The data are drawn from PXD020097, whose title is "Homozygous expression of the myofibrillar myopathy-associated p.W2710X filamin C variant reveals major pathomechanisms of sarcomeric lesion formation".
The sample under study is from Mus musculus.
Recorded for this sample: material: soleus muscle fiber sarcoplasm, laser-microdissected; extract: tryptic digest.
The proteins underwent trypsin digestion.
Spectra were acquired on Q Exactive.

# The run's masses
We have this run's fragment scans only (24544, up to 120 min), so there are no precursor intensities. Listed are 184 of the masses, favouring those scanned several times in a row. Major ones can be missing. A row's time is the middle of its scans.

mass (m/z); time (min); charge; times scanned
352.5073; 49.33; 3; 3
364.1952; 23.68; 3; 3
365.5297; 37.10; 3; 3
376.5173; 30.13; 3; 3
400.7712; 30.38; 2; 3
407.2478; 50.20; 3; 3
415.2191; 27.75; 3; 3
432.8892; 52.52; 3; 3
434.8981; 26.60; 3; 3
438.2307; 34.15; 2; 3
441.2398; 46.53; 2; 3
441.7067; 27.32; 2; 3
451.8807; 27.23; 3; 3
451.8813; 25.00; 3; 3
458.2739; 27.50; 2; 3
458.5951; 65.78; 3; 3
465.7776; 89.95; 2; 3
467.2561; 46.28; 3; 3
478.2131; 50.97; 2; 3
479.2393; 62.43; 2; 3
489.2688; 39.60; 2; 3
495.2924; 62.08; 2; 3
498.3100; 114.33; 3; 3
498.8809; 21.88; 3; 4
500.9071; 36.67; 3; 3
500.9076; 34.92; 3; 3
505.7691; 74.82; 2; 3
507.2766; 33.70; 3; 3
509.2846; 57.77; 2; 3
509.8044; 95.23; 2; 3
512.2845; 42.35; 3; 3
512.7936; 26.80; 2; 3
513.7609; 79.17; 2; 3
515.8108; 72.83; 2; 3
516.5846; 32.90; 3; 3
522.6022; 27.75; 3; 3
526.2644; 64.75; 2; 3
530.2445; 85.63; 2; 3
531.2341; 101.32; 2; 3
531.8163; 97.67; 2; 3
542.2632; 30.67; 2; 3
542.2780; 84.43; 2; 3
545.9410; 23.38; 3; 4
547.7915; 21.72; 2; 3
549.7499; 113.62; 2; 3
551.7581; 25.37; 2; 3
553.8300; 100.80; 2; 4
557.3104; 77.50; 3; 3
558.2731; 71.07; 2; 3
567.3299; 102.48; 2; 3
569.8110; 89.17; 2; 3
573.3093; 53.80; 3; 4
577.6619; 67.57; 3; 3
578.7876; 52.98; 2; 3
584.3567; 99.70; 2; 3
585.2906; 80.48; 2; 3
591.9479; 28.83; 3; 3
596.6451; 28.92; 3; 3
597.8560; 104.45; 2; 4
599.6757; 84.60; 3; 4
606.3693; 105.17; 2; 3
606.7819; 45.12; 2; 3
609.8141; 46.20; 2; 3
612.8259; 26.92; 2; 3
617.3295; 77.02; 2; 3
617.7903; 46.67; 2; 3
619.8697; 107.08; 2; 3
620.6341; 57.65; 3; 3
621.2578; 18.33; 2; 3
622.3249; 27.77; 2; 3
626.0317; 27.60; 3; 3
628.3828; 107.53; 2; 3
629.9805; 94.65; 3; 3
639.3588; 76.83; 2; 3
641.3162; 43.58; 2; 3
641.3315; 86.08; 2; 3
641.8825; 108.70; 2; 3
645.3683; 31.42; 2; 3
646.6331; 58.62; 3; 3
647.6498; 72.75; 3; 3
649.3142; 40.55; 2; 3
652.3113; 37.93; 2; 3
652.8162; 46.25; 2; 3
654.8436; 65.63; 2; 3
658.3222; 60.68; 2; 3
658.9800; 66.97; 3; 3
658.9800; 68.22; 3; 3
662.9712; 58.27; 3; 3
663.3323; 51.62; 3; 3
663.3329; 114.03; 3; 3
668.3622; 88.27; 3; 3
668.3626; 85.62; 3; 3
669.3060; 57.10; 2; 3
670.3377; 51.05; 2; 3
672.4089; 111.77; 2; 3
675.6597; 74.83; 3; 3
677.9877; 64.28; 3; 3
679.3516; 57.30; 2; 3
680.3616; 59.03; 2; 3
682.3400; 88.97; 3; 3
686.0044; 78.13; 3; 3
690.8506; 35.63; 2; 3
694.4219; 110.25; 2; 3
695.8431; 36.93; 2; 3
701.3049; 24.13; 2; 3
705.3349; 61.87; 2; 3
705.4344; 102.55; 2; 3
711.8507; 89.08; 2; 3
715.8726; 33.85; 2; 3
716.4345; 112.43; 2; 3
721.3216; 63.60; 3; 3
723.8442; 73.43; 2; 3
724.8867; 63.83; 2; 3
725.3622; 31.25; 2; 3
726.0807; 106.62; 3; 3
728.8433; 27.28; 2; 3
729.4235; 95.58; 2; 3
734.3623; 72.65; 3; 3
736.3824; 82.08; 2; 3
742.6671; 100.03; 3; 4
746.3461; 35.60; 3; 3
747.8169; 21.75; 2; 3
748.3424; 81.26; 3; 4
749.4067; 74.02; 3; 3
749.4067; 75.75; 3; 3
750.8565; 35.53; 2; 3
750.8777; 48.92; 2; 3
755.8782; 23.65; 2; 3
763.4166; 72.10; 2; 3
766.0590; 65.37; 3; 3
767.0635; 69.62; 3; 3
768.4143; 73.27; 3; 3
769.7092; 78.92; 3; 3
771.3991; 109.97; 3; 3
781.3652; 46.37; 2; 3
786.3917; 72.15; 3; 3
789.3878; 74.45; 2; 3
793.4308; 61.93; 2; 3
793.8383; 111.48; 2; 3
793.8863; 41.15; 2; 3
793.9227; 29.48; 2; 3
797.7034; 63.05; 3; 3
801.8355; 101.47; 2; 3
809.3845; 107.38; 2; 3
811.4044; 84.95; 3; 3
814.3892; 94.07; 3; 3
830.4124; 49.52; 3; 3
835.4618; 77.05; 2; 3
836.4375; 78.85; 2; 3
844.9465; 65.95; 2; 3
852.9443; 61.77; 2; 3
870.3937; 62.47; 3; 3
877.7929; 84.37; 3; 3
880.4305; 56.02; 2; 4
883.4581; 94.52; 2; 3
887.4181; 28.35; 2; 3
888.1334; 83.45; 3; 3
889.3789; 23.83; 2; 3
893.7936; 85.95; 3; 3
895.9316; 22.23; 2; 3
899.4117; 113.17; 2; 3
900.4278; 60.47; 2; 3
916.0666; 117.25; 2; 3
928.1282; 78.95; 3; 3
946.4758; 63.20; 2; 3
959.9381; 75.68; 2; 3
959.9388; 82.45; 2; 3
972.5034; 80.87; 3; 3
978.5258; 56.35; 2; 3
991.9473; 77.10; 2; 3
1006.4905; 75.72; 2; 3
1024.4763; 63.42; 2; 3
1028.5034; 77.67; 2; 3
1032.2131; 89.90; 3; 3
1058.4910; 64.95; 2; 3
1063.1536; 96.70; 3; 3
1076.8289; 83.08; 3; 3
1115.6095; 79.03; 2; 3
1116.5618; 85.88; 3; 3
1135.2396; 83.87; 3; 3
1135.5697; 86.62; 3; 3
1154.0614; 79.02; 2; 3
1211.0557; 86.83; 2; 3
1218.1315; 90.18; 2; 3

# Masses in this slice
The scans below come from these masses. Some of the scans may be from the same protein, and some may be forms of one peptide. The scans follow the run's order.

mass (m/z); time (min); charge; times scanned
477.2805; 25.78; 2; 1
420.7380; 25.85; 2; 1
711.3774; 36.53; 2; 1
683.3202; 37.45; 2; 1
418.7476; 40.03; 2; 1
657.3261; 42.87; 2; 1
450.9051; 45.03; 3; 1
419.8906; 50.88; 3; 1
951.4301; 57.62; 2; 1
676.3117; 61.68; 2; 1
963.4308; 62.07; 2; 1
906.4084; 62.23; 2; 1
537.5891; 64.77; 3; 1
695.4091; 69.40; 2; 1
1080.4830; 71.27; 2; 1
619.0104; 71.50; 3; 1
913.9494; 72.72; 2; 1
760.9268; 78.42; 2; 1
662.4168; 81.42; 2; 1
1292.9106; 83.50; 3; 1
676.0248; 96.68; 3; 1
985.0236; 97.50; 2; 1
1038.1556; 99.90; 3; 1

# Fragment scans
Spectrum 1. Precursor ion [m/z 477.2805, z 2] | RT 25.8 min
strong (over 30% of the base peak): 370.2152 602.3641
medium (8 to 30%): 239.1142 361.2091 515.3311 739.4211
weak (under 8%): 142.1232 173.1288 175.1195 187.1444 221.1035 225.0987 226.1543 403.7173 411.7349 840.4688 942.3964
Matched peaks:
- y1, 175.12
- y4, 515.33
- y5, 602.36
- y6, 739.42
- y6++, 370.22
- y7, 840.47
- y6-H2O++, 361.21
- y7-H2O++, 411.73
- a2, 187.14
- internal TH-H2O, 221.10
- internal HS, 225.10
- internal TH, 239.11
Assignment: LTHSLNIR
Confidence in the match: 99%

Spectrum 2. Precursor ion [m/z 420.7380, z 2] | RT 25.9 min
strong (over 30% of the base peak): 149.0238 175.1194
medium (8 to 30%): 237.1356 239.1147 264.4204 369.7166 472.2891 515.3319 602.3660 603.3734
Against scan 1, the neutral mass is about 113.09 Da lighter. Shared peaks include scan 1's y1, y4 and y5.
Matched peaks:
- y1, 175.12
- y4, 515.33
- y5, 602.37
- b2, 239.11
Assignment: THSLNIR
Confidence in the match: 95%

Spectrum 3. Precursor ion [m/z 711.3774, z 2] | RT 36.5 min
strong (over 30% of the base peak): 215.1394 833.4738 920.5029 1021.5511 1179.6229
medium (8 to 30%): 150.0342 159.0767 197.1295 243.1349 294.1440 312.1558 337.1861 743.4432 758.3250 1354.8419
Matched peaks:
- y7, 833.47
- y8, 920.50
- y9, 1021.55
- y11, 1179.62
- b2, 243.13
- b3-H2O, 312.16
- a2, 215.14
- internal SA, 159.08
Assignment: ELSATSSTQK[Formyl]ITK
Confidence in the match: 30%
Other possibilities: ELSATSSTQKITK[Formyl] (prob. 10%)

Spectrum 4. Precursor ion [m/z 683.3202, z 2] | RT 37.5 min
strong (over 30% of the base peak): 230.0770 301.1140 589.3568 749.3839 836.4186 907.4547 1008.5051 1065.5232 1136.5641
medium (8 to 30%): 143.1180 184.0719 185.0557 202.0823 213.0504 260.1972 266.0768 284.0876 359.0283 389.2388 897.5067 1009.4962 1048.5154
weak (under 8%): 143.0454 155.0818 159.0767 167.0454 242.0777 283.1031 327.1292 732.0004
Matched peaks:
- y2, 260.20
- y3, 389.24
- y5, 589.36
- y6, 749.38
- y7, 836.42
- y8, 907.45
- y9, 1008.51
- y10, 1065.52
- y11, 1136.56
- b2, 230.08
- b3, 301.11
- b2-NH3, 213.05
- b3-H2O, 283.10
- b3-NH3, 284.09
- a2, 202.08
- internal GT, 159.08
Assignment: NDAGTASC[Carbamidomethyl]SIELK
Confidence in the match: 99%

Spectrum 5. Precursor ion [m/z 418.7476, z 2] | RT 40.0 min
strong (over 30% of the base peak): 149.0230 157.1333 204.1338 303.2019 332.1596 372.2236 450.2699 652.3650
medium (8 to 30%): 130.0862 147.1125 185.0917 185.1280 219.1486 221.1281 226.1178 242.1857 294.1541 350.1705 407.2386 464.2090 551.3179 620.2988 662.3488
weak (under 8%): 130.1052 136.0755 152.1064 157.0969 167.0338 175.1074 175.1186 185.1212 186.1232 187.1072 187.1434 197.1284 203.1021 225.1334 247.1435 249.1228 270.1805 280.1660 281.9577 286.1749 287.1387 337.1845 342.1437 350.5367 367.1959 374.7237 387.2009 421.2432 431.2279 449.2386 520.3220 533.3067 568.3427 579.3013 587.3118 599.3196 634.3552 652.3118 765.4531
Matched peaks:
- y1, 147.11
- y2, 204.13
- y3, 303.20
- y4, 450.27
- y5, 551.32
- y6, 652.37
- y7, 765.45
- b2, 185.13
- b3, 286.17
- y1-NH3, 130.09
- y2-H2O, 186.12
- y2-NH3, 187.11
- y5-H2O, 533.31
- y6-H2O, 634.36
- a2, 157.13
- internal VG, 157.10
- internal TT-CO, 175.11
- internal TT-H2O, 185.09
- internal TT, 203.10
- internal FV-CO, 219.15
- internal TF-CO, 221.13
- internal FV, 247.14
- internal TF, 249.12
- internal TTF-H2O, 332.16
- internal TTF, 350.17
- internal TTFV, 449.24
Assignment: ALTTFVGK
Confidence in the match: 99%

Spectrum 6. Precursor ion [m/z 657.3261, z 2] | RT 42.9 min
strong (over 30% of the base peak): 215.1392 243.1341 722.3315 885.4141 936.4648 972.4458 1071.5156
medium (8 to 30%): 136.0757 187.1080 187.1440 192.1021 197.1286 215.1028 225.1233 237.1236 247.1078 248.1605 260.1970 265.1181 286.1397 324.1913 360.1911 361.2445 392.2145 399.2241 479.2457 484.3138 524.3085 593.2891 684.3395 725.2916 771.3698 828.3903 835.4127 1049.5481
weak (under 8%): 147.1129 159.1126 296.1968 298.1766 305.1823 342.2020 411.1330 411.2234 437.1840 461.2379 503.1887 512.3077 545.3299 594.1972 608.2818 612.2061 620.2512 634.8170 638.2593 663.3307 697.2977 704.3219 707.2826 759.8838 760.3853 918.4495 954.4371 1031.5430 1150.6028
Matched peaks:
- y1, 147.11
- y2, 248.16
- y3, 361.24
- y4, 524.31
- y5, 684.34
- y6, 771.37
- y7, 828.39
- y8, 885.41
- y9, 972.45
- y10, 1071.52
- b2, 243.13
- b3, 342.20
- y9-H2O, 954.44
- b2-H2O, 225.12
- b3-H2O, 324.19
- b4-H2O, 411.22
- a2, 215.14
- internal VS-CO, 159.11
- internal VS, 187.11
- internal SC[Carbamidomethyl]Y, 411.13
- internal C[Carbamidomethyl]YI, 437.18
- imm(Y), 136.08
Assignment: ELVSGGSC[Carbamidomethyl]YITK
Confidence in the match: 99%

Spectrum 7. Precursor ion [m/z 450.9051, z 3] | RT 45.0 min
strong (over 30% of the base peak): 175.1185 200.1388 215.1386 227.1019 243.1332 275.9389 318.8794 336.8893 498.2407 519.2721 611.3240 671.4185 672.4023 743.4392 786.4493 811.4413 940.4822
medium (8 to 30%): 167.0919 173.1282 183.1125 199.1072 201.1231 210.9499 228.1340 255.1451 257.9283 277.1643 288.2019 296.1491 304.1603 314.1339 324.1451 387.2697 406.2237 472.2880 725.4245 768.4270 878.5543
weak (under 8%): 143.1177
Matched peaks:
- y1, 175.12
- y2, 304.16
- y3, 498.24
- y4, 611.32
- y6, 811.44
- y6++, 406.22
- y7, 940.48
- y8++, 519.27
- b2, 243.13
- a2, 215.14
- internal SI-CO, 173.13
- internal SI-H2O, 183.11
- internal PE-CO, 199.11
- internal SI, 201.12
- internal PE, 227.10
- internal PES, 314.13
Assignment: LEAPESILH[Carbamidomethyl]ER
Confidence in the match: 75%

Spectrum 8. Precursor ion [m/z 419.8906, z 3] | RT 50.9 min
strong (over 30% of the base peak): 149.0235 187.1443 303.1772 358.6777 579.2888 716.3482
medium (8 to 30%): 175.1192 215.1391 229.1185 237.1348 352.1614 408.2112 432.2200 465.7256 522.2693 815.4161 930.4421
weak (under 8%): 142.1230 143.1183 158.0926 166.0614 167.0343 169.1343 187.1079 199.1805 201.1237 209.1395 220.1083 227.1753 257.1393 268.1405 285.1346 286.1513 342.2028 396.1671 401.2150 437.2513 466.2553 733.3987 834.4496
Matched peaks:
- y1, 175.12
- y2, 303.18
- y3, 432.22
- y4, 579.29
- y5, 716.35
- y5++, 358.68
- y6, 815.42
- y6++, 408.21
- y7, 930.44
- y7++, 465.73
- y8++, 522.27
- b2, 215.14
- y1-NH3, 158.09
- y2-NH3, 286.15
- a2, 187.14
- internal LI-CO, 199.18
- internal ID-CO, 201.12
- internal VH-CO, 209.14
- internal LI, 227.18
- internal ID, 229.12
- internal VH, 237.13
- internal HF-CO, 257.14
- internal HF, 285.13
- internal LID, 342.20
- internal DVH, 352.16
Assignment: TLIDVHFEQR
Confidence in the match: 99%

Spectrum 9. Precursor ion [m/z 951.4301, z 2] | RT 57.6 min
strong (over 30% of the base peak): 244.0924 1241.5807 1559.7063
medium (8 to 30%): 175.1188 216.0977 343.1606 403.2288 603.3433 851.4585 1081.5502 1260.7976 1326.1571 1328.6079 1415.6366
Matched peaks:
- y1, 175.12
- y3, 403.23
- y5, 603.34
- y7, 851.46
- y9, 1081.55
- y10, 1241.58
- y11, 1328.61
- y12, 1415.64
- y14, 1559.71
- b2, 244.09
- b3, 343.16
- a2, 216.10
Assignment: NEVGSSSC[Carbamidomethyl]ETTFTVLDR
Confidence in the match: 99%

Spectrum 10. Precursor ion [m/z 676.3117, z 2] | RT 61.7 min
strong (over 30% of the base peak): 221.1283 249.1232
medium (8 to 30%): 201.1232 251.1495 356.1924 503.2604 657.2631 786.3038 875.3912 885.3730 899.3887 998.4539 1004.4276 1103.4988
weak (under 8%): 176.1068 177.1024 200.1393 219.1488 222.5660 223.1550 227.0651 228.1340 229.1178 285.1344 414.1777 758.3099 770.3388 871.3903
Matched peaks:
- y3, 356.19
- y4, 503.26
- y7, 875.39
- y8, 1004.43
- y9, 1103.50
- b2, 249.12
- y2-H2O, 201.12
- a2, 221.13
- internal HI-CO, 223.16
- internal VE, 229.12
- internal HI, 251.15
- internal FH, 285.13
- internal EFH, 414.18
Assignment: TFVEDQEFHIS
Confidence in the match: 99%

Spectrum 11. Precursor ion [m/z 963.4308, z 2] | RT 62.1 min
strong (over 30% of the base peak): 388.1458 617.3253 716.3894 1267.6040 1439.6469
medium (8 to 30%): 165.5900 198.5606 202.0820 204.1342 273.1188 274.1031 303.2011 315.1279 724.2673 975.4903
Matched peaks:
- y2, 204.13
- y3, 303.20
- y6, 617.33
- y7, 716.39
- y9, 975.49
- y11, 1267.60
- y13, 1439.65
- b2, 202.08
- b3, 273.12
- b4, 388.15
- internal SAD, 274.10
- internal ANE, 315.13
Assignment: NSADVGDYEC[Carbamidomethyl]VVANEVGK
Confidence in the match: 99%

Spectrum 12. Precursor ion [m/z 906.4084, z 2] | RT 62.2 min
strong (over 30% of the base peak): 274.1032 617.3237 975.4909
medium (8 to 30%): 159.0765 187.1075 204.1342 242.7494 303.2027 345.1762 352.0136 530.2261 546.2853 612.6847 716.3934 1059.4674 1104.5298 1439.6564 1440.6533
Relative to scan 11, this peptide measures about 114.04 Da lighter. The peaks in common include scan 11's y2, y3, y6, y7, y9 and y13. Moved by the same mass: scan 11's b3 to 159.08 (b2 here), b4 to 274.10 (b3 here).
Matched peaks:
- y2, 204.13
- y3, 303.20
- y5, 546.29
- y6, 617.32
- y7, 716.39
- y9, 975.49
- y10, 1104.53
- y13, 1439.66
- b2, 159.08
- b3, 274.10
- y2-NH3, 187.11
- y13 13C, 1440.65
Assignment: SADVGDYEC[Carbamidomethyl]VVANEVGK
Confidence in the match: 99%

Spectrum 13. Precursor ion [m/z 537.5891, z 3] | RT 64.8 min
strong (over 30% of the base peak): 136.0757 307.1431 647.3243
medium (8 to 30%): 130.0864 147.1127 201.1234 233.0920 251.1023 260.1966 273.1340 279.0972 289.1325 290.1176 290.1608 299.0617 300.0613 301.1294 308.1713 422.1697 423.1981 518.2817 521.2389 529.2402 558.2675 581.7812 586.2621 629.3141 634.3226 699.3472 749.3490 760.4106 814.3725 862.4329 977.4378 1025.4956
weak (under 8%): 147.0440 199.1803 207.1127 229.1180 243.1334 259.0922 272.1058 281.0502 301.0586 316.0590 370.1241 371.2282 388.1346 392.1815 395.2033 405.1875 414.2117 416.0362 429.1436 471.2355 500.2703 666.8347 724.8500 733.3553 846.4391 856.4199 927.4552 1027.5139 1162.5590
Matched peaks:
- y1, 147.11
- y2, 307.14
- y3, 422.17
- y4, 521.24
- y5, 634.32
- y6, 749.35
- y7, 862.43
- y8, 1025.50
- y9, 1162.56
- y9++, 581.78
- y11++, 666.83
- b2, 279.10
- b5, 586.26
- b8, 977.44
- y1-NH3, 130.09
- y2-H2O, 289.13
- y2-NH3, 290.12
- y10-H2O++, 629.31
- a2, 251.10
- a5, 558.27
- internal LD-CO, 201.12
- internal LD, 229.12
- internal HY-CO, 273.13
- internal HY, 301.13
- internal GIH, 308.17
- internal YLD, 392.18
- internal IHY, 414.21
- internal DGIH, 423.20
- internal GIHY, 471.24
- internal HYLD, 529.24
- imm(Y), 136.08
Assignment: YDGIHYLDIVDC[Carbamidomethyl]K
Confidence in the match: 99%

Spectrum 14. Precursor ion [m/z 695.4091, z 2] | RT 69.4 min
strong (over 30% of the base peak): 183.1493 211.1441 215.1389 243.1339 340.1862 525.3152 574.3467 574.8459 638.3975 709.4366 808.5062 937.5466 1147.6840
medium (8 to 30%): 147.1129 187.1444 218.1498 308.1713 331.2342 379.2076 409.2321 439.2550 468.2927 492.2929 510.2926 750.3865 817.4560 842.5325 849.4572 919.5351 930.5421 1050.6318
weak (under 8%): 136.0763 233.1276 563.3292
Matched peaks:
- y1, 147.11
- y2, 218.15
- y3, 331.23
- y4, 468.29
- y5, 525.32
- y6, 638.40
- y7, 709.44
- y8, 808.51
- y9, 937.55
- y10, 1050.63
- y11, 1147.68
- y11++, 574.35
- b2, 243.13
- b3, 340.19
- y9-H2O, 919.54
- a2, 215.14
- internal PL-CO, 183.15
- internal PL, 211.14
- internal LGH, 308.17
- internal ALGH, 379.21
- internal PLEV, 439.26
- internal PLEVA, 510.29
- y11++ 13C, 574.85
Assignment: IEPLEVALGHLAK
Confidence in the match: 99%

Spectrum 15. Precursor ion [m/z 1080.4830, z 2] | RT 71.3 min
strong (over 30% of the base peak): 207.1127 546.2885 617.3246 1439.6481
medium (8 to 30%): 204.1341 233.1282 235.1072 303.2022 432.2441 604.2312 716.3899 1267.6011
Compared with scan 11, this peptide measures about 234.10 Da heavier. Recurring here: scan 11's y2, y3, y6, y7, y11 and y13.
Matched peaks:
- y2, 204.13
- y3, 303.20
- y4, 432.24
- y5, 546.29
- y6, 617.32
- y7, 716.39
- y11, 1267.60
- y13, 1439.65
- b2, 235.11
- b6-H2O, 604.23
- a2, 207.11
Assignment: SFNSADVGDYEC[Carbamidomethyl]VVANEVGK
Confidence in the match: 90%

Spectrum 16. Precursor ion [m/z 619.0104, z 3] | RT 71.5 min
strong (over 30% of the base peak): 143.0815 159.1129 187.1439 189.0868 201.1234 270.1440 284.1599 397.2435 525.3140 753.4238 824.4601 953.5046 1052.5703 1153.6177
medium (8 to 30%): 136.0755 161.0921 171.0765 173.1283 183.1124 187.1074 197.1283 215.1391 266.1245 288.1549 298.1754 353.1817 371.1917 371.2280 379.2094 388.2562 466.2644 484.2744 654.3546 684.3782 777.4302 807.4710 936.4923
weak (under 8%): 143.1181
Matched peaks:
- y3, 388.26
- y4, 525.31
- y5, 654.35
- y6, 753.42
- y7, 824.46
- y8, 953.50
- y9, 1052.57
- y10, 1153.62
- y12++, 684.38
- y14++, 777.43
- b2, 189.09
- y3-NH3, 371.23
- b2-H2O, 171.08
- b3-H2O, 284.16
- b4-H2O, 371.19
- a2, 161.09
- internal SV-CO, 159.11
- internal IS-CO, 173.13
- internal IS-H2O, 183.11
- internal SV, 187.11
- internal TI-CO, 187.14
- internal TI-H2O, 197.13
- internal IS, 201.12
- internal TI, 215.14
- internal HQ, 266.12
- internal SVT-H2O, 270.14
- internal SVT, 288.15
- internal HQI, 379.21
Assignment: STISVTLTVEAVEHQIK
Confidence in the match: 99%

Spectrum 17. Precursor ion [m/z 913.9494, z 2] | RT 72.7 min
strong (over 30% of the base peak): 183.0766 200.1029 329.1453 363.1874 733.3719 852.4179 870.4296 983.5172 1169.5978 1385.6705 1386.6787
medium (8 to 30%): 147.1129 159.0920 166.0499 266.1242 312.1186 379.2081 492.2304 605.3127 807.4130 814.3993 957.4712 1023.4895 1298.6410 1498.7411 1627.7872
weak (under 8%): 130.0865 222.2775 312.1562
Matched peaks:
- y1, 147.11
- y3, 363.19
- y4, 492.23
- y5, 605.31
- y6, 733.37
- y7, 870.43
- y8, 983.52
- y9, 1169.60
- y10, 1298.64
- y11, 1385.67
- y12, 1498.74
- y13, 1627.79
- y13++, 814.40
- b2, 200.10
- b3, 329.15
- b8, 957.47
- y1-NH3, 130.09
- y7-H2O, 852.42
- b2-NH3, 183.08
- b3-NH3, 312.12
- internal HQ, 266.12
- internal IHQ, 379.21
- imm(W), 159.09
- y11 13C, 1386.68
Assignment: AQELSEWIHQLESEK
Confidence in the match: 99%

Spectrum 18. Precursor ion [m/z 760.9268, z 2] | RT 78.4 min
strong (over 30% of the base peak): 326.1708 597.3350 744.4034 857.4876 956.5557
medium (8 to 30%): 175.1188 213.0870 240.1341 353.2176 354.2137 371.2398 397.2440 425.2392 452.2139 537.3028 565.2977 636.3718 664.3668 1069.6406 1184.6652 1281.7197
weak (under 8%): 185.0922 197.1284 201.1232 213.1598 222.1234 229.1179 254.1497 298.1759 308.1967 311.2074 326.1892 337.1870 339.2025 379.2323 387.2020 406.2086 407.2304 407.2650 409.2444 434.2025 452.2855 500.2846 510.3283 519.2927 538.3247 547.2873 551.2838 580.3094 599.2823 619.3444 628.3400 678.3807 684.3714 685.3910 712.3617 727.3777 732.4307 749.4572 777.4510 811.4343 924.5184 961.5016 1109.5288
Matched peaks:
- y1, 175.12
- y3, 371.24
- y4, 500.28
- y5, 597.34
- y6, 744.40
- y7, 857.49
- y8, 956.56
- y9, 1069.64
- y10, 1184.67
- y11, 1281.72
- b2, 240.13
- b3, 337.19
- b4, 452.21
- b5, 565.30
- b6, 664.37
- b7, 777.45
- b8, 924.52
- y3-NH3, 354.21
- y5-NH3, 580.31
- y6-NH3, 727.38
- b2-H2O, 222.12
- b4-H2O, 434.20
- b5-H2O, 547.29
- a5, 537.30
- a6, 636.37
- a7, 749.46
- internal PD-CO, 185.09
- internal PV, 197.13
- internal DI-CO, 201.12
- internal PD, 213.09
- internal IV, 213.16
- internal DI, 229.12
- internal PDI, 326.17
- internal PDIV, 425.24
- internal PDIVL, 538.32
- internal PDIVLF, 685.39
Assignment: [Gln->pyro-Glu]-QKPDIVLFPEPVR
Confidence in the match: 99%

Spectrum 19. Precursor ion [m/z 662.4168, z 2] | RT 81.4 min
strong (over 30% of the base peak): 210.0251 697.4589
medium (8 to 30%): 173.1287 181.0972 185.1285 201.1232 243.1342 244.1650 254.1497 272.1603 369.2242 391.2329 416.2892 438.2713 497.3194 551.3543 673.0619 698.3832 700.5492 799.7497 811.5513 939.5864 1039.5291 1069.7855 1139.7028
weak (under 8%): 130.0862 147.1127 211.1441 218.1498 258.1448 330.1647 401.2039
Matched peaks:
- y1, 147.11
- y3, 416.29
- y6, 697.46
- y8, 939.59
- y10, 1139.70
- b2, 185.13
- b3, 272.16
- y1-NH3, 130.09
- b3-H2O, 254.15
- a3, 244.17
- internal SL-CO, 173.13
- internal SL, 201.12
- internal IP, 211.14
- internal LE, 243.13
- internal SLE, 330.16
- internal ASLE, 401.20
- internal PLAK[Formyl], 438.27
- internal PLAK[Formyl]L, 551.35
Assignment: IASLEIPLAK[Formyl]LK
Confidence in the match: 90%

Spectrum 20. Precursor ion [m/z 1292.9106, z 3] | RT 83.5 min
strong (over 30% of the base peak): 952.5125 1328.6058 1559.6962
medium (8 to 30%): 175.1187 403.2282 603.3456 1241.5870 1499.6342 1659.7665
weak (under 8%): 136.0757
Relative to scan 9, this peptide measures about 1974.86 Da heavier. Shared peaks include that scan's y1, y3, y5, y10, y11 and y14.
Matched peaks:
- y1, 175.12
- y3, 403.23
- y5, 603.35
- y8, 952.51
- y10, 1241.59
- y11, 1328.61
- y14, 1559.70
- b13, 1499.63
- imm(Y), 136.08
Assignment: FYSAELHDSGQYTFEISNEVGSSSC[Carbamidomethyl]ETTFTVLDR
Confidence in the match: 60%

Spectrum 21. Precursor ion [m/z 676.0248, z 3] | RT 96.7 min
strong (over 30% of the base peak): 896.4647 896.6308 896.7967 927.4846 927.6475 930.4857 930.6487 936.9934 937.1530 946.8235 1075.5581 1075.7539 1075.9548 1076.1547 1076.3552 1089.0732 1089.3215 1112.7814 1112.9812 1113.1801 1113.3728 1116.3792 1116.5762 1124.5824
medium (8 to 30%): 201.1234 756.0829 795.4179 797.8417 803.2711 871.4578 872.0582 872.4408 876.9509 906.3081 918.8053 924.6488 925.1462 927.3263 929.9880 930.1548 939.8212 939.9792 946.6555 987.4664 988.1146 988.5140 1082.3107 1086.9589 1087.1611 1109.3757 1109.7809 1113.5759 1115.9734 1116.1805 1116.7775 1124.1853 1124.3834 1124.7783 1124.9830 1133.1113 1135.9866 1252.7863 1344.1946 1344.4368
Matched peaks:
- y6, 872.44
- y7, 987.47
- b7-H2O, 795.42
- a2, 201.12
Assignment: DLLELQTLIDVH[Carbamidomethyl]FEQR
Confidence in the match: 30%
Other possibilities: DLLELQTLIDVHFE[Carbamidomethyl]QR (prob. 5%)

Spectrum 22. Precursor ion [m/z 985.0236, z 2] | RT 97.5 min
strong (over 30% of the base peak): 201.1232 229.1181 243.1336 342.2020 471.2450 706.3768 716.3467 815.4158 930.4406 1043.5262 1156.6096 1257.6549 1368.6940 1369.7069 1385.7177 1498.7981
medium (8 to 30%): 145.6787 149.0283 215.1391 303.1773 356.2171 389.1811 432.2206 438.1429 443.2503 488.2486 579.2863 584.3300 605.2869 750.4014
Compared with scan 8, this peptide measures about 711.38 Da heavier. The peaks in common include that scan's y2, y3, y4, y5, y6 and y7.
Matched peaks:
- y2, 303.18
- y3, 432.22
- y4, 579.29
- y5, 716.35
- y6, 815.42
- y7, 930.44
- y8, 1043.53
- y9, 1156.61
- y10, 1257.65
- y11, 1385.72
- y12, 1498.80
- b2, 229.12
- b3, 342.20
- b4, 471.25
- b5, 584.33
- y11-NH3, 1368.69
- a2, 201.12
- a4, 443.25
- internal TL, 215.14
- internal LE, 243.13
- internal LLE, 356.22
- y11-NH3 13C, 1369.71
Assignment: DLLELQTLIDVHFEQR
Confidence in the match: 99%

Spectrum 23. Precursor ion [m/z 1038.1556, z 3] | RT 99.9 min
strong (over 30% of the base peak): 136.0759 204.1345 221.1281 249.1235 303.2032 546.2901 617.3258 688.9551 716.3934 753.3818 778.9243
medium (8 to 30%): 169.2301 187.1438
Compared with scan 15, this peptide measures about 952.49 Da heavier. The peaks in common include that scan's y2, y3, y5, y6 and y7.
Matched peaks:
- y2, 204.13
- y3, 303.20
- y5, 546.29
- y6, 617.33
- y7, 716.39
- b2, 249.12
- b6, 753.38
- a2, 221.13
- imm(Y), 136.08
Assignment: TFVYLEISSFNSADVGDYEC[Carbamidomethyl]VVANEVGK
Confidence in the match: 90%

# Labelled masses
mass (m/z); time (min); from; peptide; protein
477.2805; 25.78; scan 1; LTHSLNIR; Ttn
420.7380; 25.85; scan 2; THSLNIR; Ttn
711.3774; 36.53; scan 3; ELSATSSTQK[Formyl]ITK (only a guess); Ttn, if the peptide is right
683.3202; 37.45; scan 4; NDAGTASC[Carbamidomethyl]SIELK; Ttn
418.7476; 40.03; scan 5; ALTTFVGK; Ttn
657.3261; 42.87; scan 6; ELVSGGSC[Carbamidomethyl]YITK; Ttn
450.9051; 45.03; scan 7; LEAPESILH[Carbamidomethyl]ER (uncertain); Ttn, if the peptide is right
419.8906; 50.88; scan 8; TLIDVHFEQR; Tnnt1
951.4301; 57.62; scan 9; NEVGSSSC[Carbamidomethyl]ETTFTVLDR; Ttn
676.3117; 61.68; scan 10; TFVEDQEFHIS; Ttn
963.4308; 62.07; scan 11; NSADVGDYEC[Carbamidomethyl]VVANEVGK; Ttn
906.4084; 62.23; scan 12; SADVGDYEC[Carbamidomethyl]VVANEVGK; Ttn
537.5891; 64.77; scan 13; YDGIHYLDIVDC[Carbamidomethyl]K; Ttn
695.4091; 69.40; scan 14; IEPLEVALGHLAK; Ttn
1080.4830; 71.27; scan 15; SFNSADVGDYEC[Carbamidomethyl]VVANEVGK; Ttn
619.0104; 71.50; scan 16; STISVTLTVEAVEHQIK; Ttn
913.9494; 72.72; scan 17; AQELSEWIHQLESEK; Tnnt1
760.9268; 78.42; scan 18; [Gln->pyro-Glu]-QKPDIVLFPEPVR; Ttn
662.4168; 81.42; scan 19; IASLEIPLAK[Formyl]LK; Ttn
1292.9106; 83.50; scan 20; FYSAELHDSGQYTFEISNEVGSSSC[Carbamidomethyl]ETTFTVLDR (uncertain); Ttn, if the peptide is right
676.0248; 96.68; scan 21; DLLELQTLIDVH[Carbamidomethyl]FEQR (only a guess); Tnnt1, if the peptide is right
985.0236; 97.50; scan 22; DLLELQTLIDVHFEQR; Tnnt1
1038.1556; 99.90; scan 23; TFVYLEISSFNSADVGDYEC[Carbamidomethyl]VVANEVGK; Ttn

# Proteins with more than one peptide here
- Scans 1, 2, 4, 5, 6, 9, 10, 11, 12, 13, 14, 15, 16, 18, 19 and 23: 16 peptides of Titin (Ttn, A2ASS6). These scans cover residues 1240-1250, 1545-1561, 1845-1857, 1897-1909, 3027-3034, 4350-4362, 4447-4454, 4586-4597, 4772-4799, 4981-4997, 5133-5144 and 5826-5838 of its 35213 residues. Scans 3, 7 and 20 may belong here too.
- Scans 8, 17 and 22: 3 peptides of Troponin T, slow skeletal muscle (Tnnt1, O88346). These scans cover residues 74-89 and 207-221 of its 262 residues. Scan 21 may belong here too.